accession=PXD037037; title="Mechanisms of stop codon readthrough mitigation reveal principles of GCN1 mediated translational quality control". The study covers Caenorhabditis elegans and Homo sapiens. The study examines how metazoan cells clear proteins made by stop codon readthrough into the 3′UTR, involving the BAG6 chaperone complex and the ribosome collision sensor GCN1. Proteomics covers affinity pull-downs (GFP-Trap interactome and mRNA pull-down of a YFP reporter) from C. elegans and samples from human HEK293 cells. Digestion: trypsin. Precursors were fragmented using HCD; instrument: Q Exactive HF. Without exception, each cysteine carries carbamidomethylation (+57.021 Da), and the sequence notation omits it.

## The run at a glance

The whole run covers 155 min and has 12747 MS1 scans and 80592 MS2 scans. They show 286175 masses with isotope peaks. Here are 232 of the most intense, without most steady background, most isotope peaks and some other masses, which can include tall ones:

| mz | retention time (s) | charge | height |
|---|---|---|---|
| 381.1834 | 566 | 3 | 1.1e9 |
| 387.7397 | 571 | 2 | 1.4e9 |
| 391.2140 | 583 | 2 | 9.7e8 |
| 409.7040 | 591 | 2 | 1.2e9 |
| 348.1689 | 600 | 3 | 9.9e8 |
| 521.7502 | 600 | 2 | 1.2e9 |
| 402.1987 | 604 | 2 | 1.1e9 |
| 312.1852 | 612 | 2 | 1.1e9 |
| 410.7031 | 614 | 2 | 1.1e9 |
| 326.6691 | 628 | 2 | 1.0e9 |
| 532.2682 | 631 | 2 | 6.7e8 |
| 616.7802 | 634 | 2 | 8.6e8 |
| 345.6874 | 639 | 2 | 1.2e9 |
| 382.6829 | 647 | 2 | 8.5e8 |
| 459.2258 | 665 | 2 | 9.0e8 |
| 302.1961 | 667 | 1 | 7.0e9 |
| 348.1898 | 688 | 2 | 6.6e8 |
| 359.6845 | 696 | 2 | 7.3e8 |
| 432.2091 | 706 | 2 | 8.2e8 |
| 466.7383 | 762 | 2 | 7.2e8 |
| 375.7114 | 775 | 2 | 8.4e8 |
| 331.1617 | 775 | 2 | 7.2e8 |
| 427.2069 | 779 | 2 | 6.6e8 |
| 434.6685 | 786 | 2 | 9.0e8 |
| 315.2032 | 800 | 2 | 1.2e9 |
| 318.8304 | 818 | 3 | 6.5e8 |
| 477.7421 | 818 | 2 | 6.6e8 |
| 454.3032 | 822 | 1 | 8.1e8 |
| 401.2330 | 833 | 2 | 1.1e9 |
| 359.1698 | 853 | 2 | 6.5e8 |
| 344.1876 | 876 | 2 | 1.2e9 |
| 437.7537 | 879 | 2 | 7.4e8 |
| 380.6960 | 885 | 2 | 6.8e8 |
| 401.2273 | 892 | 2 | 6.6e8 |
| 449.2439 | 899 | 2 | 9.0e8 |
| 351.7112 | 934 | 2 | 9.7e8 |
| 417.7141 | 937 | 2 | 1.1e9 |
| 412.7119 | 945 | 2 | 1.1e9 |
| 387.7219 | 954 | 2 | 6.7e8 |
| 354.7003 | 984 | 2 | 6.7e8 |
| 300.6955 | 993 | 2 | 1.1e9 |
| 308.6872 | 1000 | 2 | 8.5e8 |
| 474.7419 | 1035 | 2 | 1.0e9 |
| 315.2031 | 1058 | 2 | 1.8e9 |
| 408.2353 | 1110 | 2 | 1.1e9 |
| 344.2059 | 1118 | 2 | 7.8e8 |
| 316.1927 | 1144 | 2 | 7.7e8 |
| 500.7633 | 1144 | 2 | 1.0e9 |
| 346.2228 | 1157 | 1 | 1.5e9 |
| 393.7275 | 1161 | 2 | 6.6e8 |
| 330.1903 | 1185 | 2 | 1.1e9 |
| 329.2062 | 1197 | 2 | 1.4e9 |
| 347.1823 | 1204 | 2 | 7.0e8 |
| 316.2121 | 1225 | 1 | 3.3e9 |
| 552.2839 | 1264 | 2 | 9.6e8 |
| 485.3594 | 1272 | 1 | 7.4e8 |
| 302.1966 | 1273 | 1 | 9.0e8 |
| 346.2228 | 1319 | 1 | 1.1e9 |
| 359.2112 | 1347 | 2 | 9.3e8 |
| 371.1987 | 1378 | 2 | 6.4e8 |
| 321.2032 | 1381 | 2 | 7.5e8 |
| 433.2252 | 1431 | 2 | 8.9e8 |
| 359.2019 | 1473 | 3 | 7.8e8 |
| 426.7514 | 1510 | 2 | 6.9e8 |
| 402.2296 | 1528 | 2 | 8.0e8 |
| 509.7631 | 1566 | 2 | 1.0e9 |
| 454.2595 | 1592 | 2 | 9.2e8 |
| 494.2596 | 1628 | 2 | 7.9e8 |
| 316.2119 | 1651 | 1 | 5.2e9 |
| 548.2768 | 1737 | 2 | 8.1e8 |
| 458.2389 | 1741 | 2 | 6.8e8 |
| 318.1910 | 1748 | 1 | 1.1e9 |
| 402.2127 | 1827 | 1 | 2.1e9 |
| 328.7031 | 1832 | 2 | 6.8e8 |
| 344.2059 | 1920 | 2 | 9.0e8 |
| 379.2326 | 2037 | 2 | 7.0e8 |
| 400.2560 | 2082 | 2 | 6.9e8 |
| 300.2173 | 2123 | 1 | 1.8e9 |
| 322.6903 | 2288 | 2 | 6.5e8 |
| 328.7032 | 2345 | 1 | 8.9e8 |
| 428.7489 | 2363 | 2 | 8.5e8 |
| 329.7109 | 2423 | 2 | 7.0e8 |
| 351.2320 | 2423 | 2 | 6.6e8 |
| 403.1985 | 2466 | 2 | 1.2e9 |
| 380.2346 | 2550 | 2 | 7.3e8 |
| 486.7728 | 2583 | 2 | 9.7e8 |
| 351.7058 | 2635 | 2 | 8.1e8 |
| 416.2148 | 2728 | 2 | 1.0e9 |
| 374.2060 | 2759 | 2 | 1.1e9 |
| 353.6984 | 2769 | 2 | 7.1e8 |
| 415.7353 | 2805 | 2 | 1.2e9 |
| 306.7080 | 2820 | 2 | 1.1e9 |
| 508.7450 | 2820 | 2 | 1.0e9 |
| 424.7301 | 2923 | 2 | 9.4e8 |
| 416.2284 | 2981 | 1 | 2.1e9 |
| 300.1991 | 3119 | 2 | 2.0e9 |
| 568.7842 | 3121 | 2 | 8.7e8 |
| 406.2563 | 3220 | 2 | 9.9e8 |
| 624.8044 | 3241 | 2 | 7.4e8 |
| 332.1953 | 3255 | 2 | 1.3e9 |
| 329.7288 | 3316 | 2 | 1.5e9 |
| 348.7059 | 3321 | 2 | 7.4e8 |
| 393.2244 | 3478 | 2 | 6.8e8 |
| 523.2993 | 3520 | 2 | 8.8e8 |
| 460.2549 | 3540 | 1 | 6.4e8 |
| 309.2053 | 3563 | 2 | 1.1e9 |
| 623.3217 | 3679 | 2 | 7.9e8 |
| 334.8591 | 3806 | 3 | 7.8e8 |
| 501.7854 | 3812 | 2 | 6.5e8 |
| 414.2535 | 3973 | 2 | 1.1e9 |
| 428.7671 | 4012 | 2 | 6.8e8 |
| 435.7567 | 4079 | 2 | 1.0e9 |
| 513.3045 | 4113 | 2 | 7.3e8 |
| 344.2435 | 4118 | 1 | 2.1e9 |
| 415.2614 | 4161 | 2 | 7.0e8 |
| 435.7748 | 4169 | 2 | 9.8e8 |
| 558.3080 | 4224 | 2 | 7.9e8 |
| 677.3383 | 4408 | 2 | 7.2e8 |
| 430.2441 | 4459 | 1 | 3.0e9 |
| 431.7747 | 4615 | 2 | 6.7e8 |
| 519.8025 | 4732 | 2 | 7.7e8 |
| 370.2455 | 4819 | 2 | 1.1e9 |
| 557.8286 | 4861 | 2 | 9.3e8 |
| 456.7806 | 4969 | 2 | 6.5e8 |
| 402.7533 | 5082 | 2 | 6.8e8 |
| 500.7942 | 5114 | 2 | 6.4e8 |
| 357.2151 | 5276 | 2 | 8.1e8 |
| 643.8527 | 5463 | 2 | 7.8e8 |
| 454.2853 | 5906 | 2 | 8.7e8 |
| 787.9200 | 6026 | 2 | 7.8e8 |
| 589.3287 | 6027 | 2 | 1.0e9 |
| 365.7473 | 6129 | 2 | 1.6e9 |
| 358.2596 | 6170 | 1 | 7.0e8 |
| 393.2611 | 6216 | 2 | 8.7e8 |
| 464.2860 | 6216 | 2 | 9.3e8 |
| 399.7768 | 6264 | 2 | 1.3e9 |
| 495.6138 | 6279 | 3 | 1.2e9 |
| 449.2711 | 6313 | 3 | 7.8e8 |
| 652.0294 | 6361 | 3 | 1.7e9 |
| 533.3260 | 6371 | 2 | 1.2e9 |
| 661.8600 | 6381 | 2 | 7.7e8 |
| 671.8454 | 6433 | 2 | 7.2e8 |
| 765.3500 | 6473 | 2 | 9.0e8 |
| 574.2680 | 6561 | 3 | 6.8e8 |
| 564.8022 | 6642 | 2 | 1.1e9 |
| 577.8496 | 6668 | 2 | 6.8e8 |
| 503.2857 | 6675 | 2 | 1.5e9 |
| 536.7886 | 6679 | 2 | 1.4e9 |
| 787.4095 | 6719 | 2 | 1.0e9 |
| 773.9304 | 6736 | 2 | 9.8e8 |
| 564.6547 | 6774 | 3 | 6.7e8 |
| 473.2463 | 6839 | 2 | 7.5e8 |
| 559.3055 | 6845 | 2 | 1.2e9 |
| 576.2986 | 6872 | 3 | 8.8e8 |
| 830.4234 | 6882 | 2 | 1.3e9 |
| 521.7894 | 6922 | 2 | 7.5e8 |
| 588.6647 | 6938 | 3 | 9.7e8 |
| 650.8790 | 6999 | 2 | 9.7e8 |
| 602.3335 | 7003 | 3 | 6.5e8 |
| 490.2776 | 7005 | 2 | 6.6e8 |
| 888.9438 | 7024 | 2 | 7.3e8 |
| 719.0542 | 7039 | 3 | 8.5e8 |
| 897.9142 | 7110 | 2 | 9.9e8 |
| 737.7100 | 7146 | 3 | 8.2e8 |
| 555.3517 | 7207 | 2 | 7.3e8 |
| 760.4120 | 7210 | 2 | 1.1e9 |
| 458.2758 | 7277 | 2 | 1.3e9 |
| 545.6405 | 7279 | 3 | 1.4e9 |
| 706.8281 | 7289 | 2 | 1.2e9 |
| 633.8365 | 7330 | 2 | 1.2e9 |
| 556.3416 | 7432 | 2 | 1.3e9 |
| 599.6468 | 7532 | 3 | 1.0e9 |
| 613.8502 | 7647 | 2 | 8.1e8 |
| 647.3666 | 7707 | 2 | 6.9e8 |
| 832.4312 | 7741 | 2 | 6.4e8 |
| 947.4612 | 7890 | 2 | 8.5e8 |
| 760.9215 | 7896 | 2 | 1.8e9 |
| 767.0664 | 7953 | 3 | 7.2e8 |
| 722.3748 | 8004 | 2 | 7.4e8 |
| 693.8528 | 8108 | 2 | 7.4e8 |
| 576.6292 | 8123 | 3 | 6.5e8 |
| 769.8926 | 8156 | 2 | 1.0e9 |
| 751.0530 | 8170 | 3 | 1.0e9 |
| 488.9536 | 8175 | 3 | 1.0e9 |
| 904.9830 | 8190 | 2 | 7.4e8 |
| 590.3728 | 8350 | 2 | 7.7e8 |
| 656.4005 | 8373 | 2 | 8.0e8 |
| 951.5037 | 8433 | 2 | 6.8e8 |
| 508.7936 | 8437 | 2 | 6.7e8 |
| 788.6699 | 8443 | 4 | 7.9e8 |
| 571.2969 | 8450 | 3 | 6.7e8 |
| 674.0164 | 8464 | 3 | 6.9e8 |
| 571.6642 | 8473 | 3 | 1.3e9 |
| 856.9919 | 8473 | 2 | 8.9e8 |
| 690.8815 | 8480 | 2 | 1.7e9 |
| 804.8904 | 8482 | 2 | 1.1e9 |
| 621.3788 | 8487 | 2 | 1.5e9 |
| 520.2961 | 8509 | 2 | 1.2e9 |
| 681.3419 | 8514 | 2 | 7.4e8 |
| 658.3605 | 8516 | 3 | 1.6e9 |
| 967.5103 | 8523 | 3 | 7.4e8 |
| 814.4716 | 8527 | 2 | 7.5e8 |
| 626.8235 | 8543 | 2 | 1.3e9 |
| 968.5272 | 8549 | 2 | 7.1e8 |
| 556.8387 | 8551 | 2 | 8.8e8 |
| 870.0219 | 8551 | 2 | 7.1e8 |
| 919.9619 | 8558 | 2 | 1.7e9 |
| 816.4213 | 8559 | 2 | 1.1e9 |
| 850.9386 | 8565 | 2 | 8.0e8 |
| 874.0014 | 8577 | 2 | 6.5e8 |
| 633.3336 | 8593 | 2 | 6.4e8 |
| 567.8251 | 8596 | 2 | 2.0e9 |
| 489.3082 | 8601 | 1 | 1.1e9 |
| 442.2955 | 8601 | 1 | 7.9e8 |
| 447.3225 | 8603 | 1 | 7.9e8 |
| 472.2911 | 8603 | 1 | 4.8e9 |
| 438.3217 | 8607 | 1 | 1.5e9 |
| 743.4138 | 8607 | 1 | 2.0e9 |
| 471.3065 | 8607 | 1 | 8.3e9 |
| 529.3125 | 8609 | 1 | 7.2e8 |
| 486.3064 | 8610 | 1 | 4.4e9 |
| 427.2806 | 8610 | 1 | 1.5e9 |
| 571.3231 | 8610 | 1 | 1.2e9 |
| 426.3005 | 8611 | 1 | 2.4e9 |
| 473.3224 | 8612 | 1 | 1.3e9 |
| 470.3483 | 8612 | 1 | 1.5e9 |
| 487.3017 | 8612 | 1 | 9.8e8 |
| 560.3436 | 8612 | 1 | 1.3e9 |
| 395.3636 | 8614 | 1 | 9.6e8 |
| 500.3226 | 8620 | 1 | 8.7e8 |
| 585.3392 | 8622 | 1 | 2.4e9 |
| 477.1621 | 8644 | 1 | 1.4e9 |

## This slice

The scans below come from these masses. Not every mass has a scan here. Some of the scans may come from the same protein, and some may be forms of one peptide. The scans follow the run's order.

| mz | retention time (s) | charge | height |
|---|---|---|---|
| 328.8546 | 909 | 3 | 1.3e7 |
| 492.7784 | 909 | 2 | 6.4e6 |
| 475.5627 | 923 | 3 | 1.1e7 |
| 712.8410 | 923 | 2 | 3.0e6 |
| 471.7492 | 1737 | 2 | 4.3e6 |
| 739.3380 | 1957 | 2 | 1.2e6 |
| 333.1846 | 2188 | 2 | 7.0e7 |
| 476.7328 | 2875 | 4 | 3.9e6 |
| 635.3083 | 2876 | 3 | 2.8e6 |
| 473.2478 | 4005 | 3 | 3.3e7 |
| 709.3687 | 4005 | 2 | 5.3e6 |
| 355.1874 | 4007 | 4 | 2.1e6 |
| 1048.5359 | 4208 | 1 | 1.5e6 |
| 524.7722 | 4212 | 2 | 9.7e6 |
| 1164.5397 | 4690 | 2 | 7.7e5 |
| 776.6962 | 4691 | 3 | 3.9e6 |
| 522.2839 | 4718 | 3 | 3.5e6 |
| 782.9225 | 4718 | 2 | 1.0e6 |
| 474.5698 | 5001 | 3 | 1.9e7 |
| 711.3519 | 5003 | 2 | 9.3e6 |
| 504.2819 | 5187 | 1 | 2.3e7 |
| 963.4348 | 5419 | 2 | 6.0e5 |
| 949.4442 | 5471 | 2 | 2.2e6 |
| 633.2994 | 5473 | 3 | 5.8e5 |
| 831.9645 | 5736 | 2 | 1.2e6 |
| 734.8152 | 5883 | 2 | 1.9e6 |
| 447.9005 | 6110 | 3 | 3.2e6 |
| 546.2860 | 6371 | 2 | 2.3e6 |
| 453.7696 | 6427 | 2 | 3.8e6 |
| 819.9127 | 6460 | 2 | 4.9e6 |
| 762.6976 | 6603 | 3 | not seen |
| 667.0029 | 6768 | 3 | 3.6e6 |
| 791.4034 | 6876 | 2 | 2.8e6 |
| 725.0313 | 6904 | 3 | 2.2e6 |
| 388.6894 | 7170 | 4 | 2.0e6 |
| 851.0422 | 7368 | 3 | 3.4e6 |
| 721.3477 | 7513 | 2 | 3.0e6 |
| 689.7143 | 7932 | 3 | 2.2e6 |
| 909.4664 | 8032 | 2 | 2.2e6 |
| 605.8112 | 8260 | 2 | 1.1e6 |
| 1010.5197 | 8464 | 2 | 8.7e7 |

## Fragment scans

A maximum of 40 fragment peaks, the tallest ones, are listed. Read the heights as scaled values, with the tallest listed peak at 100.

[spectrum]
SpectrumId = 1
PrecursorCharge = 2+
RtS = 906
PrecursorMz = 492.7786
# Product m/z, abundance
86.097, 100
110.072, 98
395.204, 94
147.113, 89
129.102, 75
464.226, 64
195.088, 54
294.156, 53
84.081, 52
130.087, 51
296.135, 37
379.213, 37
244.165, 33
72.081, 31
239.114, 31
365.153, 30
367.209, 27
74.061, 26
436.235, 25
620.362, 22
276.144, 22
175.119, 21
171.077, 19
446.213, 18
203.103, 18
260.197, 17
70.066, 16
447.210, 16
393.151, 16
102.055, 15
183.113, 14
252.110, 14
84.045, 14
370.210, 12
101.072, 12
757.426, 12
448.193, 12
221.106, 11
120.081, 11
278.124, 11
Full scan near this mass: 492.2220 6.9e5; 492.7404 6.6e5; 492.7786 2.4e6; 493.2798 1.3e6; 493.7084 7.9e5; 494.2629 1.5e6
Potential peptides:
1. INHSATTLK	high
Fragment ions:
74.061 → immonium T
84.081 → immonium K-NH3
86.097 → immonium L/I
110.072 → immonium H
129.102 → y1-H2O
130.087 → y1-NH3
147.113 → y1
260.197 → y2
278.124 → internal-HSA-H2O
296.135 → internal-HSA
370.210 → y7-H2O²⁺
379.213 → y7²⁺
436.235 → y8²⁺
620.362 → y6
757.426 → y7

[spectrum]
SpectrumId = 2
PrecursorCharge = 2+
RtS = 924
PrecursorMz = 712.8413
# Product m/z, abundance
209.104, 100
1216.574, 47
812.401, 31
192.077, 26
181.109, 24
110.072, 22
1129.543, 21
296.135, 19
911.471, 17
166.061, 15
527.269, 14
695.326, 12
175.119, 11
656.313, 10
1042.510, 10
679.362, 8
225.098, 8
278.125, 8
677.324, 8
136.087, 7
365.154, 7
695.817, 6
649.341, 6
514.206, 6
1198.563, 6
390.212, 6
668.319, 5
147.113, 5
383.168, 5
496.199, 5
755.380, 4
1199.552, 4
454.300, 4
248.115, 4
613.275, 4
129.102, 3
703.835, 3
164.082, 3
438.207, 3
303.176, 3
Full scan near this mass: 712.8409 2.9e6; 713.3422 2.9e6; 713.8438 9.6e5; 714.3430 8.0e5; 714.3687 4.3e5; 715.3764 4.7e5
Potential peptides:
1. AHSSMVGVEHSQR	high
Fragment ions:
110.072 → immonium H
175.119 → y1
181.109 → a2
209.104 → b2
225.098 → internal-HS
278.125 → b3-H2O
296.135 → b3
303.176 → y2
365.154 → b4-H2O
383.168 → b4
390.212 → y3
496.199 → b5-H2O
514.206 → b5
527.269 → y4
613.275 → b6
656.313 → y5
668.319 → y12-H2O²⁺
677.324 → y12²⁺
703.835 → p-H2O²⁺
755.380 → y6
812.401 → y7
911.471 → y8
1042.510 → y9
1129.543 → y10
1198.563 → y11-H2O
1199.552 → y11-NH3
1216.574 → y11

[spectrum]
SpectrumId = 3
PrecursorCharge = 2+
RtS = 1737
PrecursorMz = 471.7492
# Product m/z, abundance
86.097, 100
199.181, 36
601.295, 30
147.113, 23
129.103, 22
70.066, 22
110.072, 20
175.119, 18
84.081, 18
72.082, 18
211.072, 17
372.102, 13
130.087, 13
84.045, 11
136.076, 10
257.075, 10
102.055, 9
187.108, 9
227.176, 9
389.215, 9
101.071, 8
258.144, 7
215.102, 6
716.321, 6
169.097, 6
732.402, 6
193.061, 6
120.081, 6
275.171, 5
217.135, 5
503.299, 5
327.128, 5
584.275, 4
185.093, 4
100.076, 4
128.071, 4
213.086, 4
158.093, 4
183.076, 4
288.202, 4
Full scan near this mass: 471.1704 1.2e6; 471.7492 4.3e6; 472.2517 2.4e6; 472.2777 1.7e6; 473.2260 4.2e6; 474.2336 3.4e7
Potential peptides:
1. ILDPDNQK	high
Fragment ions:
70.066 → immonium P
84.045 → immonium Q-NH3
84.081 → immonium K-NH3
86.097 → immonium L/I
101.071 → immonium Q
129.103 → y1-H2O
130.087 → y1-NH3
147.113 → y1
185.093 → internal-DP-CO
199.181 → a2
213.086 → internal-DP
227.176 → b2
258.144 → y2-NH3
275.171 → y2
327.128 → internal-PDN
389.215 → y3
601.295 → y5
716.321 → y6

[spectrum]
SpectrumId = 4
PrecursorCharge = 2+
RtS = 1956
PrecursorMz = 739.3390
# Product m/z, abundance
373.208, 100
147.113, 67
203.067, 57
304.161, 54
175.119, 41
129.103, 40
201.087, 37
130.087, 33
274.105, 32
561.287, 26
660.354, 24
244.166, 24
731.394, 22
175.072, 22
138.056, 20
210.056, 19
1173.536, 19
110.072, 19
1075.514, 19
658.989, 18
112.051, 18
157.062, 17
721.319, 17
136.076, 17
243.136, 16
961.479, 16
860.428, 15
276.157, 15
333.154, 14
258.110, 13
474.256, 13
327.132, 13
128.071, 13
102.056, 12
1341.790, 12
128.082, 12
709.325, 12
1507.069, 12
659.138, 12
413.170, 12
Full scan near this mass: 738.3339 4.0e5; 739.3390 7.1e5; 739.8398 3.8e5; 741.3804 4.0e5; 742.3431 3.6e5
Potential peptides:
1. SDAENTEAVSTPEK	high
Fragment ions:
102.056 → immonium E
129.103 → y1-H2O
130.087 → y1-NH3
147.113 → y1
175.072 → a2
201.087 → internal-AE
203.067 → b2
274.105 → b3
276.157 → y2
373.208 → y3
474.256 → y4
561.287 → y5
660.354 → y6
731.394 → y7
860.428 → y8
961.479 → y9
1075.514 → y10

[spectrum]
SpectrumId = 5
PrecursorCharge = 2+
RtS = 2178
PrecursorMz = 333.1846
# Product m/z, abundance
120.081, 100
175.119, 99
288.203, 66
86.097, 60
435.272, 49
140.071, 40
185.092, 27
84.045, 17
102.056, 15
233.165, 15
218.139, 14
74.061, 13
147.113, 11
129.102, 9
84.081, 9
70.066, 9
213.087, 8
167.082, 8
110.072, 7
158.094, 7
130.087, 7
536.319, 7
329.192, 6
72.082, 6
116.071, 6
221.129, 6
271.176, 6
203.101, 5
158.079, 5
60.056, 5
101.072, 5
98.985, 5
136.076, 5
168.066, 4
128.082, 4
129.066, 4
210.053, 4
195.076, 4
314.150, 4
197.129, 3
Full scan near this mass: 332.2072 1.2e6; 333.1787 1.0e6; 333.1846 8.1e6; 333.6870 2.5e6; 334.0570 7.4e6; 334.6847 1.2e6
Potential peptides: unknown

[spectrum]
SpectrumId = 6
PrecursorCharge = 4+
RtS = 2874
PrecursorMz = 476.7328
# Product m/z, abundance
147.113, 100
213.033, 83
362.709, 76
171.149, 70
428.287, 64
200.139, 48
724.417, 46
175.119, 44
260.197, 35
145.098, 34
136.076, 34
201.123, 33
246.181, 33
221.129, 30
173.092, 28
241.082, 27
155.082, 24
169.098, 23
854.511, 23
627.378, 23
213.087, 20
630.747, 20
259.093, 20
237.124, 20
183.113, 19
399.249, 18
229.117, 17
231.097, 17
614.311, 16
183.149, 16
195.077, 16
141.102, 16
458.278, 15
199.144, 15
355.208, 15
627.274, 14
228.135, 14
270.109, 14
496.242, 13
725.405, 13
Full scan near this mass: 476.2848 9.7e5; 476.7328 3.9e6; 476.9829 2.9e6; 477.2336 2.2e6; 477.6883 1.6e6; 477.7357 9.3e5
Potential peptides:
1. VVEEEEIHSHGDDPALK	fairly high
Fragment ions:
147.113 → y1
171.149 → a2
199.144 → b2
260.197 → y2
428.287 → y4

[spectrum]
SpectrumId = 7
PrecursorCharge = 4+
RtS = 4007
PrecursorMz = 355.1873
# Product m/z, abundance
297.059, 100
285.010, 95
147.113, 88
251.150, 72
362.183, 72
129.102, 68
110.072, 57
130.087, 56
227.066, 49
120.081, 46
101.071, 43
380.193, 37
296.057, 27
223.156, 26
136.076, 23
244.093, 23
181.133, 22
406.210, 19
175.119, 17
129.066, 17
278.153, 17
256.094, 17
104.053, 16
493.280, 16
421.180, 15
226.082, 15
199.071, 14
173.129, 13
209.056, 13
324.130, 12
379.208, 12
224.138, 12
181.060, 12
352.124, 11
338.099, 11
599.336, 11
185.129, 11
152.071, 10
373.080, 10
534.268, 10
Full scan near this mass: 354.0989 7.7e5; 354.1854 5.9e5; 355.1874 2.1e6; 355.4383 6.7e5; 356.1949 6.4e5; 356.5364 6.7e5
Potential peptides:
1. HLEINPDHAIMK	high
Fragment ions:
104.053 → immonium M
110.072 → immonium H
129.102 → y1-H2O
130.087 → y1-NH3
147.113 → y1
185.129 → internal-AI
223.156 → a2
251.150 → b2
278.153 → y2
324.130 → internal-DHA
362.183 → b3-H2O
380.193 → b3
406.210 → y7²⁺
421.180 → internal-PDHA
493.280 → b4
534.268 → internal-PDHAI
599.336 → y5

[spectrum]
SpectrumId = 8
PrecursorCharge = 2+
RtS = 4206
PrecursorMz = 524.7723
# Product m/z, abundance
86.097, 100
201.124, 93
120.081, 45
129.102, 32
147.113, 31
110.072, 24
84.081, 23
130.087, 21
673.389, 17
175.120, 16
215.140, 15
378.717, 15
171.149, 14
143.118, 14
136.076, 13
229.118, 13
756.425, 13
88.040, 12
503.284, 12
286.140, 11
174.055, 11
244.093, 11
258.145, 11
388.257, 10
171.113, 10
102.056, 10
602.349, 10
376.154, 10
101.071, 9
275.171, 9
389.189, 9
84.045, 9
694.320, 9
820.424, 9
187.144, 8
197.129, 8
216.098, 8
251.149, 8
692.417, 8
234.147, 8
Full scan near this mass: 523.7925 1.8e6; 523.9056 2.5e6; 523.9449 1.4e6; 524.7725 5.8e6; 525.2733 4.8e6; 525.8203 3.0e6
Potential peptides:
1. DLM(+15.99)AVDLQK	high
Fragment ions:
84.045 → immonium Q-NH3
84.081 → immonium K-NH3
86.097 → immonium L/I
88.040 → a1
101.071 → immonium Q
129.102 → y1-H2O
130.087 → y1-NH3
143.118 → internal-AV-CO
147.113 → y1
171.113 → internal-AV
201.124 → a2
229.118 → b2
258.145 → y2-NH3
275.171 → y2
286.140 → internal-AVD
376.154 → b3
388.257 → y3
503.284 → y4
602.349 → y5
673.389 → y6
756.425 → y7-CH4SO
820.424 → y7

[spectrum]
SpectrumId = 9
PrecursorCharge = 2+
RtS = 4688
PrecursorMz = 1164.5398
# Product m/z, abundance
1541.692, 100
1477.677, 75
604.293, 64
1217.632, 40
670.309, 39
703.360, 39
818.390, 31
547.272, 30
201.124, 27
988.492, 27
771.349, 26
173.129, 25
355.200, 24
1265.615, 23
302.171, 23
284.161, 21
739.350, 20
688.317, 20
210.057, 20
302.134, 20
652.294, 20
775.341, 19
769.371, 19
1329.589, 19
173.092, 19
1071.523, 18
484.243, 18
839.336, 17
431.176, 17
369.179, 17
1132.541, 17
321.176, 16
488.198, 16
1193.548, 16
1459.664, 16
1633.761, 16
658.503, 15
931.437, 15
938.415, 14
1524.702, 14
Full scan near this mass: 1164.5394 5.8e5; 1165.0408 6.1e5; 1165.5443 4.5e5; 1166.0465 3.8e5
Potential peptides:
1. TVTAEEGVPDGHM(+15.99)GLDVGPESSK	high
Fragment ions:
173.092 → internal-TA
173.129 → a2
201.124 → b2
284.161 → b3-H2O
302.134 → internal-TAE
302.171 → b3
321.176 → y3
355.200 → b4-H2O
369.179 → internal-GVPD
431.176 → internal-TAEE
484.243 → b5-H2O
547.272 → y5
604.293 → y6
670.309 → b7-H2O
688.317 → b7
703.360 → y7
739.350 → y15-CH4SO²⁺
769.371 → b8-H2O
771.349 → y15²⁺
818.390 → y8
988.492 → y10
1132.541 → p-CH4SO²⁺
1193.548 → b12
1265.615 → y13-CH4SO
1329.589 → y13
1541.692 → y15

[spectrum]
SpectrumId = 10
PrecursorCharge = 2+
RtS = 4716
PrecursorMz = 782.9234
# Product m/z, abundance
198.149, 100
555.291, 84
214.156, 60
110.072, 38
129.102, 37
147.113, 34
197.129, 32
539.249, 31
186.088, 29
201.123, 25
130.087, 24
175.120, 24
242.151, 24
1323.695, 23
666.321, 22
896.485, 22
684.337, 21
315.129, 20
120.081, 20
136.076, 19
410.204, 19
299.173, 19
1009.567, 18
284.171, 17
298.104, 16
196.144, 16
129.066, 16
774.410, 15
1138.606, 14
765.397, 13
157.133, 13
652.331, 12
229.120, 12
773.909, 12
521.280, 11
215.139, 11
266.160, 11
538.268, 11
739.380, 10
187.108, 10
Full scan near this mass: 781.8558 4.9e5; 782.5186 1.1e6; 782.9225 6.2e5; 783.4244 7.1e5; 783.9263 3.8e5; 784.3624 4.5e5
Potential peptides:
1. QIGQELLVEPSSHK	high
Fragment ions:
110.072 → immonium H
129.102 → y1-H2O
130.087 → y1-NH3
147.113 → y1
186.088 → internal-GQ
201.123 → internal-VE-CO
214.156 → a2
229.120 → internal-VE
242.151 → b2
266.160 → y2-H2O
284.171 → y2
299.173 → b3
315.129 → internal-GQE
410.204 → b4-NH3
538.268 → b5-H2O
539.249 → b5-NH3
555.291 → y5
652.331 → b6-NH3
666.321 → y6-H2O
684.337 → y6
765.397 → y7-H2O
773.909 → p-H2O²⁺
774.410 → p-NH3²⁺
896.485 → y8
1009.567 → y9
1138.606 → y10
1323.695 → y12

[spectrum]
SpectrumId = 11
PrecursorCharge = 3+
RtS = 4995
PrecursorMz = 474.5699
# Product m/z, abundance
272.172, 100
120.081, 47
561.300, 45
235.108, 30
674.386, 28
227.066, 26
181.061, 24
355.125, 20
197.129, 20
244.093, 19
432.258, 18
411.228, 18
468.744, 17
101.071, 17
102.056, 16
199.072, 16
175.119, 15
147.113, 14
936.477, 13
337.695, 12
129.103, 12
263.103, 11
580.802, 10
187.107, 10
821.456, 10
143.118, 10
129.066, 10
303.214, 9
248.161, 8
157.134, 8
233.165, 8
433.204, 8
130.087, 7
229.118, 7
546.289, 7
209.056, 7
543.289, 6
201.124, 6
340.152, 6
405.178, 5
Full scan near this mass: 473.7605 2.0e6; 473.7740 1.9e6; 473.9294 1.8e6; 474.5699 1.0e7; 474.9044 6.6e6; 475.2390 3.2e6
Potential peptides:
1. EDQIDFLEERK	high
Fragment ions:
101.071 → immonium Q
102.056 → a1
120.081 → immonium F
129.103 → y1-H2O
130.087 → y1-NH3
147.113 → y1
201.124 → internal-ID-CO
227.066 → b2-H2O
229.118 → internal-ID
235.108 → internal-DF-CO
244.093 → internal-DQ
263.103 → internal-DF
303.214 → y2
337.695 → y5²⁺
355.125 → b3-H2O
411.228 → y6²⁺
432.258 → y3
468.744 → y7²⁺
543.289 → y4-H2O
561.300 → y4
580.802 → y9-NH3²⁺
674.386 → y5
821.456 → y6
936.477 → y7

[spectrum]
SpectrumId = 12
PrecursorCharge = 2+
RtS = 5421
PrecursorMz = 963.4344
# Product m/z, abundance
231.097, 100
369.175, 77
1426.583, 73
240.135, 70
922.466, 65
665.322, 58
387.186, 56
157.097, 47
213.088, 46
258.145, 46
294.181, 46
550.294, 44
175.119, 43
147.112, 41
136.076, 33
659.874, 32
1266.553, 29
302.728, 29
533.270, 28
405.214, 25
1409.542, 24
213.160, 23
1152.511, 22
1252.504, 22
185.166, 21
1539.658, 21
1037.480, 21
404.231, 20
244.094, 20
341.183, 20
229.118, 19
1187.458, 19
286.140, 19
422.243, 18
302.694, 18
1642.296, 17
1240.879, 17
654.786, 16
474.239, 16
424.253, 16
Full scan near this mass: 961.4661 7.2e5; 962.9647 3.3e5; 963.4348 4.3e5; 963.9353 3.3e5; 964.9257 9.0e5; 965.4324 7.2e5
Potential peptides:
1. GVTEICNDDGSIDQQFK	high
Fragment ions:
147.112 → y1
157.097 → b2
213.088 → internal-TE-H2O
229.118 → internal-ID
231.097 → internal-TE
240.135 → b3-H2O
244.094 → internal-DQ
258.145 → b3
294.181 → y2
369.175 → b4-H2O
387.186 → b4
404.231 → y3-H2O
405.214 → y3-NH3
422.243 → y3
533.270 → y4-NH3
550.294 → y4
665.322 → y5
922.466 → y8
1037.480 → y9
1152.511 → y10
1266.553 → y11
1409.542 → y12-NH3
1426.583 → y12
1539.658 → y13

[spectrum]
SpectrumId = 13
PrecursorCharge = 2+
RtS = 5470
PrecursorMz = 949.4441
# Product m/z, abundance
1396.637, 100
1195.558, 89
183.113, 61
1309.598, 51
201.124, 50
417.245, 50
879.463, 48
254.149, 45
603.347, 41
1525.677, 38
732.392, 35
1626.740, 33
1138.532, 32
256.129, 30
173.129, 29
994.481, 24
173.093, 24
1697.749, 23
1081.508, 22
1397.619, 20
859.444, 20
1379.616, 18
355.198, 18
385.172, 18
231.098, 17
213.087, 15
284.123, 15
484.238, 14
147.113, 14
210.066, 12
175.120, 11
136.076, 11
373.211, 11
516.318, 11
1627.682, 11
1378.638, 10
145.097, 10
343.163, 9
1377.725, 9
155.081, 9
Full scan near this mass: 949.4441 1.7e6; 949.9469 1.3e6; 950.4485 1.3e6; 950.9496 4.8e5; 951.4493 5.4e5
Potential peptides:
1. VTATESNGGSDFESVRIE	high
Fragment ions:
145.097 → internal-TA-CO
155.081 → internal-TA-H2O
173.093 → internal-TA
173.129 → a2
183.113 → b2-H2O
201.124 → b2
213.087 → internal-TE-H2O
231.098 → internal-TE
254.149 → b3-H2O
355.198 → b4-H2O
373.211 → b4
417.245 → y3
484.238 → b5-H2O
516.318 → y4
603.347 → y5
732.392 → y6
879.463 → y7
994.481 → y8
1081.508 → y9
1138.532 → y10
1195.558 → y11
1309.598 → y12
1378.638 → y13-H2O
1379.616 → y13-NH3
1396.637 → y13
1525.677 → y14
1626.740 → y15
1697.749 → y16

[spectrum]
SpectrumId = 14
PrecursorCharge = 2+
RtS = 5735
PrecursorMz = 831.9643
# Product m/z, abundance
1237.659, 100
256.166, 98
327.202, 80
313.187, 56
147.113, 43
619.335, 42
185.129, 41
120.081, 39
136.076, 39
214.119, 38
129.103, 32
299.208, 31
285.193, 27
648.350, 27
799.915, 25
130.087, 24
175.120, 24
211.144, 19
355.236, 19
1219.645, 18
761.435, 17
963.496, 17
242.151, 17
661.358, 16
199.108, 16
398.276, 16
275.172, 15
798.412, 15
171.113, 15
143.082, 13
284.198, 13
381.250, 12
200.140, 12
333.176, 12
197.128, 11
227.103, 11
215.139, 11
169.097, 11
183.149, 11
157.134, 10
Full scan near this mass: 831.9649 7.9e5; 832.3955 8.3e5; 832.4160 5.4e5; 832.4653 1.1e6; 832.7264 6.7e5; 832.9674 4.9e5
Potential peptides:
1. IAAAVPTIQHALSN(+0.98)GAK	fairly high
Fragment ions:
129.103 → y1-H2O
130.087 → y1-NH3
143.082 → internal-AA
147.113 → y1
157.134 → a2
171.113 → internal-AV
185.129 → b2
197.128 → internal-VP
199.108 → internal-PT
200.140 → y2-H2O
214.119 → internal-AAA
215.139 → internal-TI
242.151 → internal-IQ
256.166 → b3
275.172 → y3
299.208 → a4
313.187 → internal-AAAV
327.202 → b4
619.335 → y12²⁺
648.350 → internal-PTIQHA
661.358 → y7
798.412 → y8
1219.645 → y12-H2O
1237.659 → y12

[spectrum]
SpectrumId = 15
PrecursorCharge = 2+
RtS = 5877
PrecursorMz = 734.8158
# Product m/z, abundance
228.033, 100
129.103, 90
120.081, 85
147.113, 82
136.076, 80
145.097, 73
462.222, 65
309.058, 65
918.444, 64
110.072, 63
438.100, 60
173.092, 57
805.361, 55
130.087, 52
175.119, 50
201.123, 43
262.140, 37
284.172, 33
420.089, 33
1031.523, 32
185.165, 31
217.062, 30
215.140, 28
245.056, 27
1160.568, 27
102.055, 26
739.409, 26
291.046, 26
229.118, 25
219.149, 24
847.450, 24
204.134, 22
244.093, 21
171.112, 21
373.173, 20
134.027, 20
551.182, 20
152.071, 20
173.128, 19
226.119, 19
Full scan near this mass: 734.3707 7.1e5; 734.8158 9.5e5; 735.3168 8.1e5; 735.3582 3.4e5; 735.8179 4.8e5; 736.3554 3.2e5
Potential peptides:
1. CM(+15.99)ELIDEVAEDK via the M+1 peak	fairly high
Fragment ions:
102.055 → immonium E
129.103 → y1-H2O
130.087 → y1-NH3
147.113 → y1
262.140 → y2
373.173 → y3-H2O
462.222 → y4
805.361 → y7
918.444 → y8
1031.523 → y9
1160.568 → y10

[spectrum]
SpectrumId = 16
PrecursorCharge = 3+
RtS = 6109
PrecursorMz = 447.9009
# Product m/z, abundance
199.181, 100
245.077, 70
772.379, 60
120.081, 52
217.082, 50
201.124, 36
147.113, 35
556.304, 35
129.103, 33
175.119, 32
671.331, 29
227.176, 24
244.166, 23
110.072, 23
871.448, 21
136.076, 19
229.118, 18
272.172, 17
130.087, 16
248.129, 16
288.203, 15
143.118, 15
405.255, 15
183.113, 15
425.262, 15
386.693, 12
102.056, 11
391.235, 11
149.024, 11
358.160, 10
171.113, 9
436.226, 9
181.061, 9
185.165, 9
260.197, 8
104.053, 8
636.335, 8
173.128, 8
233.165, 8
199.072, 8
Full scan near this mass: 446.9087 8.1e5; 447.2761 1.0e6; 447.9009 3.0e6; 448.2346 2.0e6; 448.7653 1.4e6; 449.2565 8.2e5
Potential peptides:
1. LLDEVTDMHLR	high
Fragment ions:
102.056 → immonium E
104.053 → immonium M
110.072 → immonium H
173.128 → internal-VT-CO
175.119 → y1
183.113 → internal-VT-H2O
199.072 → internal-TD-H2O
199.181 → a2
201.124 → internal-VT
217.082 → internal-TD
227.176 → b2
229.118 → internal-LD
245.077 → internal-DE
288.203 → y2
358.160 → internal-LDE
386.693 → y6²⁺
425.262 → y3
436.226 → y7²⁺
556.304 → y4
671.331 → y5
772.379 → y6
871.448 → y7

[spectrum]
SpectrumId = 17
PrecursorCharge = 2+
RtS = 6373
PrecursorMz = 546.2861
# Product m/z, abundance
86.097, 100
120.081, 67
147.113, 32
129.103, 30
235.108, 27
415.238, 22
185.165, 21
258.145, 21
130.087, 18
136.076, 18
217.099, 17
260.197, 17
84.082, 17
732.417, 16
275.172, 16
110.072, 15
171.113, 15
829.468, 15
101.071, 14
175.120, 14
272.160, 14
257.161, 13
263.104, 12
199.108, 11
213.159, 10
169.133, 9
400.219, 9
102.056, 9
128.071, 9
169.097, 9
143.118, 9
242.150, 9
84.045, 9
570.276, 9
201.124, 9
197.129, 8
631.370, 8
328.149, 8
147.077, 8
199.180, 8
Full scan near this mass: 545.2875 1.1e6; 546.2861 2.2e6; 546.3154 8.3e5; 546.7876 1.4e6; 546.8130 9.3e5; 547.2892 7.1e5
Potential peptides:
1. FDPTEIELK	high
Fragment ions:
84.045 → immonium E-H2O
84.082 → immonium K-NH3
86.097 → immonium L/I
102.056 → immonium E
120.081 → immonium F
129.103 → y1-H2O
130.087 → y1-NH3
147.113 → y1
171.113 → internal-PT-CO
199.108 → internal-PT
235.108 → a2
260.197 → y2
263.104 → b2
328.149 → internal-PTE
415.238 → y7²⁺
570.276 → internal-PTEIE
631.370 → y5
732.417 → y6
829.468 → y7

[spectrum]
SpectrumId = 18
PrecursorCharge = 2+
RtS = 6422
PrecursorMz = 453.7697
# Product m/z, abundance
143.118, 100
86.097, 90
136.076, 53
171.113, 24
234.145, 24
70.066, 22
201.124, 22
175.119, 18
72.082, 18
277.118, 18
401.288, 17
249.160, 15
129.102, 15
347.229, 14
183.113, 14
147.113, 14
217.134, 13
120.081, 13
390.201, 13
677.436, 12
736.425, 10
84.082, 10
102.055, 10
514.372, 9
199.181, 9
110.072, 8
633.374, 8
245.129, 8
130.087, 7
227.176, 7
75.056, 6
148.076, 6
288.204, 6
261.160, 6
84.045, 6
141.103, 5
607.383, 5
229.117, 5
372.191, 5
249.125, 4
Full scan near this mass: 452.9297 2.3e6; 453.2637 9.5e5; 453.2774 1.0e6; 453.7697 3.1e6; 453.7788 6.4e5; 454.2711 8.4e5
Potential peptides:
1. GIEFIISK	fairly high
Fragment ions:
84.045 → immonium E-H2O
84.082 → immonium K-NH3
86.097 → immonium L/I
102.055 → immonium E
120.081 → immonium F
129.102 → y1-H2O
130.087 → y1-NH3
143.118 → a2
147.113 → y1
171.113 → b2
183.113 → internal-IS-H2O
199.181 → internal-II-CO
201.124 → internal-IS
227.176 → internal-II
234.145 → y2
249.125 → internal-EF-CO
261.160 → internal-FI
277.118 → internal-EF
347.229 → y3
372.191 → internal-IEF-H2O
390.201 → internal-IEF
607.383 → y5
736.425 → y6

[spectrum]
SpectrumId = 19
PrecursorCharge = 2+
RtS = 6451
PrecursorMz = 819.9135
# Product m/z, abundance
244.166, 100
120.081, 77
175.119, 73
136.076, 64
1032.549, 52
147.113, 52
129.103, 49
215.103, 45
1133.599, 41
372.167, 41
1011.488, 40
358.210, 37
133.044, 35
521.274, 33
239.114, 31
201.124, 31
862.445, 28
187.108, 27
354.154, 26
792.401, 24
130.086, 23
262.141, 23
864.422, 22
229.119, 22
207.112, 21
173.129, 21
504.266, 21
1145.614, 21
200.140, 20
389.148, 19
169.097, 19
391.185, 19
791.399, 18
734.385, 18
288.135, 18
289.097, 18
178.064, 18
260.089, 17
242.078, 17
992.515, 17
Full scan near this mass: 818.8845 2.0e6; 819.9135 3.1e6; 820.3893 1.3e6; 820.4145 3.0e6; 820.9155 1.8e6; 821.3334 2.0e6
Potential peptides:
1. VDSGFTGLQNVYNPK	high
Fragment ions:
120.081 → immonium F
129.103 → y1-H2O
130.086 → y1-NH3
136.076 → immonium Y
147.113 → y1
187.108 → a2
215.103 → b2
242.078 → internal-DSG-H2O
244.166 → y2
260.089 → internal-DSG
358.210 → y3
521.274 → y4
734.385 → y6
862.445 → y7
1032.549 → y9
1133.599 → y10

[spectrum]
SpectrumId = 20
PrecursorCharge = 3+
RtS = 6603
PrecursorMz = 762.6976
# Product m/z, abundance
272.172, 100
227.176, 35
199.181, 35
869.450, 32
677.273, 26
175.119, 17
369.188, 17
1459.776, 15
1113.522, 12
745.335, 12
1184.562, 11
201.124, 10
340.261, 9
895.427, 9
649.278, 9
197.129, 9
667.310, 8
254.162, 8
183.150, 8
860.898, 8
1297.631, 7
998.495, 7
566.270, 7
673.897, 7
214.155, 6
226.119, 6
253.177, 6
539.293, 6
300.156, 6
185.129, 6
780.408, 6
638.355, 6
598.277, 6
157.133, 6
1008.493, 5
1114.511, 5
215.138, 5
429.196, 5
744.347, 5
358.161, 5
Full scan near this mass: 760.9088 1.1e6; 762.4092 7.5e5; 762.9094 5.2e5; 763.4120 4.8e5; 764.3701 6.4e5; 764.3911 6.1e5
Potential peptides:
1. KPGM(+15.99)GFGVEETELDLTYNNR	fairly high
Fragment ions:
175.119 → y1
566.270 → y4
667.310 → y5
745.335 → b14-NH3²⁺
780.408 → y6
860.898 → b16²⁺
895.427 → y7
1008.493 → y8

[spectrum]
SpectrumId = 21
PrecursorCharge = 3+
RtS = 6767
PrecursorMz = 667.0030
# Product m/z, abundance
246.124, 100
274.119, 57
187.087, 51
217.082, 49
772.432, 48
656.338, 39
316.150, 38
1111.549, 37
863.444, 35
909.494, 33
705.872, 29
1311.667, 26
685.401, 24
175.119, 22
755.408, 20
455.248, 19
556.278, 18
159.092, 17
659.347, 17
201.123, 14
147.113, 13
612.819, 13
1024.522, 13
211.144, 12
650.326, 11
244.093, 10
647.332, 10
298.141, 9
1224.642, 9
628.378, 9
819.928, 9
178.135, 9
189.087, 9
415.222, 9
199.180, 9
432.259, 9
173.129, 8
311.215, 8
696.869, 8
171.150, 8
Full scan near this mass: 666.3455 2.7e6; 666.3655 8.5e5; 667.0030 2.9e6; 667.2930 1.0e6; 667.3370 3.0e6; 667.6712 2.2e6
Potential peptides:
1. SWSEVVSLSDHSGPVTGVR	high
Fragment ions:
159.092 → immonium W
173.129 → internal-SL-CO
175.119 → y1
189.087 → internal-SE-CO
201.123 → internal-SL
217.082 → internal-SE
246.124 → a2
274.119 → b2
298.141 → internal-SEV-H2O
316.150 → internal-SEV
415.222 → internal-SEVV
432.259 → y4
455.248 → y9²⁺
556.278 → y11²⁺
612.819 → y12²⁺
628.378 → y6
647.332 → y13-H2O²⁺
656.338 → y13²⁺
685.401 → y7
696.869 → y14-H2O²⁺
705.872 → y14²⁺
755.408 → y15²⁺
772.432 → y8
819.928 → y16²⁺
863.444 → y17²⁺
909.494 → y9
1024.522 → y10
1111.549 → y11
1224.642 → y12
1311.667 → y13

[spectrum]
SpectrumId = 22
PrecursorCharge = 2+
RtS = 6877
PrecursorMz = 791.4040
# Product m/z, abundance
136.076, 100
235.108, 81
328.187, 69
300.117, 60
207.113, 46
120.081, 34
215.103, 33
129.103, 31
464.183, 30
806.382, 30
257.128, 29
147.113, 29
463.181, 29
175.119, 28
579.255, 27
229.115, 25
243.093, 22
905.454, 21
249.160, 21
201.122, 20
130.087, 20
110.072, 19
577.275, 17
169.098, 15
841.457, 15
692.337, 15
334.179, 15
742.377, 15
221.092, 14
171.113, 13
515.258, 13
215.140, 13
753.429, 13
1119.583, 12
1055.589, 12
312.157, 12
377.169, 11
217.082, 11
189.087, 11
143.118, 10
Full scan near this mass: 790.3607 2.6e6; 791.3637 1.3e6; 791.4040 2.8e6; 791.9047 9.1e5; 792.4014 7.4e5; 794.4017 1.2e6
Potential peptides:
1. YAVETLVNLGM(+15.99)NNK	high
Fragment ions:
129.103 → y1-H2O
130.087 → y1-NH3
136.076 → immonium Y
147.113 → y1
207.113 → a2
235.108 → b2
334.179 → b3
515.258 → y5-CH4SO
579.255 → y5
692.337 → y6
806.382 → y7
841.457 → y8-CH4SO
905.454 → y8
1055.589 → y10-CH4SO
1119.583 → y10

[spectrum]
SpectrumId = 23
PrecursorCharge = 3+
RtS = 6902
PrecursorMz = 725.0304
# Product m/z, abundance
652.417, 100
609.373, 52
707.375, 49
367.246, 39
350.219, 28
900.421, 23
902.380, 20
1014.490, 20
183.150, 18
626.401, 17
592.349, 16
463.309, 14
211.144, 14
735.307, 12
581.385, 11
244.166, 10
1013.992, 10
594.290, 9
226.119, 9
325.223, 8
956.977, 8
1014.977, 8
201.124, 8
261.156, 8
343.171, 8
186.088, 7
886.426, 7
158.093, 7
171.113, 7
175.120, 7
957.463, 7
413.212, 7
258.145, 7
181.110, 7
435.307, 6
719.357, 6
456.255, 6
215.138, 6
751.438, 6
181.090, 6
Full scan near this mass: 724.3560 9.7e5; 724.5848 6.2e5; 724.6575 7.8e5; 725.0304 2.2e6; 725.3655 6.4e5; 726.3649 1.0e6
Potential peptides:
1. RADISEDDLEQLREELNK	fairly high
Fragment ions:
261.156 → y2
343.171 → b3
456.255 → b4
719.357 → p-NH3³⁺
900.421 → b15²⁺
902.380 → b8
956.977 → b16²⁺
1013.992 → b17²⁺
1014.490 → b17²⁺+i

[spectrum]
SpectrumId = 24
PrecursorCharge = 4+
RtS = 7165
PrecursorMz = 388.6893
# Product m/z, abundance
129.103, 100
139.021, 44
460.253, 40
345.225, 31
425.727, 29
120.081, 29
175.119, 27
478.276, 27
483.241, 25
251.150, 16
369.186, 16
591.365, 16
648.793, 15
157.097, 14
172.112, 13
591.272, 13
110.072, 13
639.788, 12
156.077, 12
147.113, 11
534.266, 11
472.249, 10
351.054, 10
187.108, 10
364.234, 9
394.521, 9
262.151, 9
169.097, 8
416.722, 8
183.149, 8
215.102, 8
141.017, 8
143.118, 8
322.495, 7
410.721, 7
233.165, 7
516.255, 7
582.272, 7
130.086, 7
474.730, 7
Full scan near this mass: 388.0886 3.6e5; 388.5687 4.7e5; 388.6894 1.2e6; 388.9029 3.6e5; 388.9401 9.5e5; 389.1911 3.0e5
Potential peptides: not identified

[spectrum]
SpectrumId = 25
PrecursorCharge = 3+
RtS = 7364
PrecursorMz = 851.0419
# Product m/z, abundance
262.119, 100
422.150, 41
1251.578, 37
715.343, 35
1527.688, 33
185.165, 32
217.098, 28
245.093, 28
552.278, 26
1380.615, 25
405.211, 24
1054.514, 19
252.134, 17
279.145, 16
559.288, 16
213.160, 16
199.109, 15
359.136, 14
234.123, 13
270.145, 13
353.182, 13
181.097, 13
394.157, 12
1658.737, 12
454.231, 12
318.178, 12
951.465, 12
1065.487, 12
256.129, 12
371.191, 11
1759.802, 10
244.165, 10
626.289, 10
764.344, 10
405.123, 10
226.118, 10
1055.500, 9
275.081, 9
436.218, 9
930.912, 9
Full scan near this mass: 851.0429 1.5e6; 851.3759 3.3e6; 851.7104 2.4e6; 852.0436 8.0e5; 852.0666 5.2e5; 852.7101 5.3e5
Potential peptides:
1. FNCPTATTMFEGNEVHYFSGNK	high
Fragment ions:
181.097 → internal-PT-H2O
199.109 → internal-PT
234.123 → a2
245.093 → b2-NH3
252.134 → internal-PTA-H2O
262.119 → b2
270.145 → internal-PTA
275.081 → internal-NC
318.178 → y3
359.136 → internal-CPT
371.191 → internal-PTAT
394.157 → a3
405.123 → b3-NH3
405.211 → y4
422.150 → b3
552.278 → y5
626.289 → y11²⁺
715.343 → y6
764.344 → y13²⁺
930.912 → y16²⁺
951.465 → y8
1065.487 → y19²⁺
1251.578 → y11
1380.615 → y12
1527.688 → y13
1658.737 → y14

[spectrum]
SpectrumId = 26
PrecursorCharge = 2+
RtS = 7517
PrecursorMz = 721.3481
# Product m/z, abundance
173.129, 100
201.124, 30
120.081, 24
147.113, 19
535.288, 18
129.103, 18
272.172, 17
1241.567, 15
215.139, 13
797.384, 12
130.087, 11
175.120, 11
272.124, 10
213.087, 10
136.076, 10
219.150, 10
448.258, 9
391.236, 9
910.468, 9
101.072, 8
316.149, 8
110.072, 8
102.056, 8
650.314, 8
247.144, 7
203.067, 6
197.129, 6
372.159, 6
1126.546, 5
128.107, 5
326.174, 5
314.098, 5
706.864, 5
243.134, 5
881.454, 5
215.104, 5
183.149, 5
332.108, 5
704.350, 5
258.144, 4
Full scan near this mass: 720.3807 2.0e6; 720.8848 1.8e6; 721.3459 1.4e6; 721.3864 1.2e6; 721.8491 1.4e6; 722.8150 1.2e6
Potential peptides:
1. TVDSELFDSGPFK	high
Fragment ions:
102.056 → immonium E
120.081 → immonium F
129.103 → y1-H2O
130.087 → y1-NH3
147.113 → y1
173.129 → a2
201.124 → b2
203.067 → internal-DS
215.104 → internal-VD
215.139 → internal-EL-CO
243.134 → internal-EL
314.098 → internal-DSE-H2O
316.149 → b3
332.108 → internal-DSE
391.236 → y3
448.258 → y4
535.288 → y5
650.314 → y6
797.384 → y7
910.468 → y8
1126.546 → y10
1241.567 → y11

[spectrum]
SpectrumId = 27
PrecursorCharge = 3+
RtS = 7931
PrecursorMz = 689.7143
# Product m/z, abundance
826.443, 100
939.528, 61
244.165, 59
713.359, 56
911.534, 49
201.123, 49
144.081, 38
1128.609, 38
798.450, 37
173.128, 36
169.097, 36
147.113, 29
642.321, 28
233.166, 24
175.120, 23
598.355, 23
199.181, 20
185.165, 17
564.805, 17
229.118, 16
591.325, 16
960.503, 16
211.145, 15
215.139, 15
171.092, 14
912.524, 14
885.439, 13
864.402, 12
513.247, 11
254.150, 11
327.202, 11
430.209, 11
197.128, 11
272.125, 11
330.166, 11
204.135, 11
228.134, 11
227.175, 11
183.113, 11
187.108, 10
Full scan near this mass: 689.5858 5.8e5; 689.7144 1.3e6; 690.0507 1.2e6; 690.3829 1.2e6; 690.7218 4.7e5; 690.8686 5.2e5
Potential peptides:
1. AREVGEALLPAFNTPSGIPK	fairly high
Fragment ions:
147.113 → y1
169.097 → internal-PA
199.181 → internal-LL-CO
201.123 → internal-EV-CO
211.145 → internal-LP
227.175 → internal-LL
229.118 → internal-EV
244.165 → y2
430.209 → internal-PAFN
564.805 → y11²⁺
598.355 → y6
642.321 → b6
713.359 → b7
798.450 → a8
826.443 → b8
911.534 → a9
939.528 → b9
1128.609 → y11

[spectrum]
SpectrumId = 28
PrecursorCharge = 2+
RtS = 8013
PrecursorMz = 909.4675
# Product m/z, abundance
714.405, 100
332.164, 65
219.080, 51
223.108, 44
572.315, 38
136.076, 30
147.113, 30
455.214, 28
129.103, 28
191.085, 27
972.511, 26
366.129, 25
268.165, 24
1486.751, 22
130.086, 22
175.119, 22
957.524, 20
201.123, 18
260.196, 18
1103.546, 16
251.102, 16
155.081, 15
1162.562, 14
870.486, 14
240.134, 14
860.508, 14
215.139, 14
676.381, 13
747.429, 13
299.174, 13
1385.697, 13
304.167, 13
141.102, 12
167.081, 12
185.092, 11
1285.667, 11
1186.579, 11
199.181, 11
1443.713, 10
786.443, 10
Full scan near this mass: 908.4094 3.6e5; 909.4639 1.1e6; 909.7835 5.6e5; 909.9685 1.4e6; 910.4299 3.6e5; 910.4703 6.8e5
Potential peptides:
1. M(+15.99)AITGEELSGVPLEDLK	high
Fragment ions:
129.103 → y1-H2O
130.086 → y1-NH3
147.113 → y1
155.081 → b2-CH4SO
191.085 → a2
201.123 → internal-LS
215.139 → internal-IT
219.080 → b2
260.196 → y2
268.165 → b3-CH4SO
304.167 → a3
332.164 → b3
455.214 → internal-PLED
714.405 → y6
870.486 → y8
957.524 → y9
1385.697 → y13
1443.713 → b14
1486.751 → y14

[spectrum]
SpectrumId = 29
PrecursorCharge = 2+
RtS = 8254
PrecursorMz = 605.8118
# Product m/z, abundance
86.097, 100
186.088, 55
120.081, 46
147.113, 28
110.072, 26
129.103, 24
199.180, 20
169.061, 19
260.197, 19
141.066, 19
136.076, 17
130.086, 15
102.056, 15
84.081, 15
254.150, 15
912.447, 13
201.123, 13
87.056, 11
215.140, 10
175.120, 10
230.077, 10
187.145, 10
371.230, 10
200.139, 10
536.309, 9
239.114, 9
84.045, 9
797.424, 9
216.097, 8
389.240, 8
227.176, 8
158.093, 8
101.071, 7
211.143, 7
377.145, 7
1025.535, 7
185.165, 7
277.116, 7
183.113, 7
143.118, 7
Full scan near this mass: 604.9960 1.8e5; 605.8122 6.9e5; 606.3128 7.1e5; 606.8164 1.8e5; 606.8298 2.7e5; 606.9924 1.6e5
Potential peptides:
1. ANLDNFFELK	high
Fragment ions:
84.045 → immonium E-H2O
84.081 → immonium K-NH3
86.097 → immonium L/I
87.056 → immonium N
102.056 → immonium E
120.081 → immonium F
129.103 → y1-H2O
130.086 → y1-NH3
147.113 → y1
158.093 → a2
169.061 → b2-NH3
186.088 → b2
230.077 → internal-DN
260.197 → y2
277.116 → internal-FE
371.230 → y3-H2O
377.145 → internal-DNF
389.240 → y3
536.309 → y4
797.424 → y6
912.447 → y7
1025.535 → y8

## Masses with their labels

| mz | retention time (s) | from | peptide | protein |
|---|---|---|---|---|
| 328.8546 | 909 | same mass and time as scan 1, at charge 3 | INHSATTLK | rpt-5 |
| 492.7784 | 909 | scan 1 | INHSATTLK | rpt-5 |
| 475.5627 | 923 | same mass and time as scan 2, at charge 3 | AHSSMVGVEHSQR | pgk-1 |
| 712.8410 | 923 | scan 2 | AHSSMVGVEHSQR | pgk-1 |
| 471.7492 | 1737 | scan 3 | ILDPDNQK | rbpl-1 |
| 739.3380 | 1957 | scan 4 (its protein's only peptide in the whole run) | SDAENTEAVSTPEK | N-terminal methionine N(alpha)-acetyltransferase NatE (Q20220) (rests on one peptide) |
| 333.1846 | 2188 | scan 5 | unassigned | - |
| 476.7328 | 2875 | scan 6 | VVEEEEIHSHGDDPALK | abts-1 |
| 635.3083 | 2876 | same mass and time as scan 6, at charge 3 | VVEEEEIHSHGDDPALK | abts-1 |
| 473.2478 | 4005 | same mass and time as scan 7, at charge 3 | HLEINPDHAIMK | hsp-90 |
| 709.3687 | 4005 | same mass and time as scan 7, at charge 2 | HLEINPDHAIMK | hsp-90 |
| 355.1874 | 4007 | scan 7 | HLEINPDHAIMK | hsp-90 |
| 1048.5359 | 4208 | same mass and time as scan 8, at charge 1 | DLM(+15.99)AVDLQK | hadb-1 |
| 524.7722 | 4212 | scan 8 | DLM(+15.99)AVDLQK | hadb-1 |
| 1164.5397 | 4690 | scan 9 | TVTAEEGVPDGHM(+15.99)GLDVGPESSK | pgk-1 |
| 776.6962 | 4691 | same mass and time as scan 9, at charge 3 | TVTAEEGVPDGHM(+15.99)GLDVGPESSK | pgk-1 |
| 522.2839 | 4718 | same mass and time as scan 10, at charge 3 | QIGQELLVEPSSHK | abts-1 |
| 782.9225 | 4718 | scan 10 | QIGQELLVEPSSHK | abts-1 |
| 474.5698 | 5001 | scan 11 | EDQIDFLEERK | hsp-90 |
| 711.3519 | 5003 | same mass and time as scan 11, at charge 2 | EDQIDFLEERK | hsp-90 |
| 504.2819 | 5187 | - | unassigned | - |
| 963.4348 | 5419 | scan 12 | GVTEICNDDGSIDQQFK | ampd-1 |
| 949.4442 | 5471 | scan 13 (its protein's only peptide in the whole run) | VTATESNGGSDFESVRIE | pugs-8 (rests on one peptide) |
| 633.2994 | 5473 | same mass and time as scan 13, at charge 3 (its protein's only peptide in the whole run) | VTATESNGGSDFESVRIE | pugs-8 (rests on one peptide) |
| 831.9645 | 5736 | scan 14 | IAAAVPTIQHALSN(+0.98)GAK | pgk-1 |
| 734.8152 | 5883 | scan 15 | CM(+15.99)ELIDEVAEDK via the M+1 peak | hsp-90 |
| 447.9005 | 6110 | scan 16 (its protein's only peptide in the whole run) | LLDEVTDMHLR | RNA-directed DNA polymerase (Q17329) (rests on one peptide) |
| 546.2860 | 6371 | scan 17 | FDPTEIELK | ATP-dependent DNA helicase (K8F7X9) |
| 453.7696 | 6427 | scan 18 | GIEFIISK | tag-151 |
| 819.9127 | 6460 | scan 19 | VDSGFTGLQNVYNPK | mans-2 |
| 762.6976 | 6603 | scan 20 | KPGM(+15.99)GFGVEETELDLTYNNR | gspd-1 |
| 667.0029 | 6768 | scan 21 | SWSEVVSLSDHSGPVTGVR | prp-19 |
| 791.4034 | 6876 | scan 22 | YAVETLVNLGM(+15.99)NNK | cgr-1 |
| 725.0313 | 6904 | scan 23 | RADISEDDLEQLREELNK | C08F8.2 |
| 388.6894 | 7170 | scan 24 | unassigned | - |
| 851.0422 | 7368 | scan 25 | FNCPTATTMFEGNEVHYFSGNK | sec-62 |
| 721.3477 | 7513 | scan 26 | TVDSELFDSGPFK | ampd-1 |
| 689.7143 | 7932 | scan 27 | AREVGEALLPAFNTPSGIPK | mans-2 |
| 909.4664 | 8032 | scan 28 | M(+15.99)AITGEELSGVPLEDLK | ampd-1 |
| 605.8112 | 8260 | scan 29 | ANLDNFFELK | F37A4.4 |
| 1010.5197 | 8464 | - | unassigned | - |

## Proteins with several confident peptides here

- Scans 2, 9 and 14: 3 peptides of Probable phosphoglycerate kinase (pgk-1, P91427). These scans cover residues 40-56, 171-183 and 299-321 of its 417 residues.
- Scans 6 and 10: 2 peptides of Anion exchange protein (abts-1, B3WFV9). These scans cover residues 458-471 and 476-492 of its 1215 residues.
- Scans 7, 11 and 15: 3 peptides of Heat shock protein 90 (hsp-90, Q18688). These scans cover residues 180-190, 391-402 and 603-614 of its 702 residues.
- Scans 12, 26 and 28: 3 peptides of AMP deaminase (ampd-1, A0A2C9C377). These scans cover residues 197-209, 299-315 and 415-431 of its 948 residues.
- Scans 19 and 27: 2 peptides of Mannosyl-oligosaccharide 1,2-alpha-mannosidase mans-2 (mans-2, Q18788). These scans cover residues 251-270 and 528-542 of its 590 residues.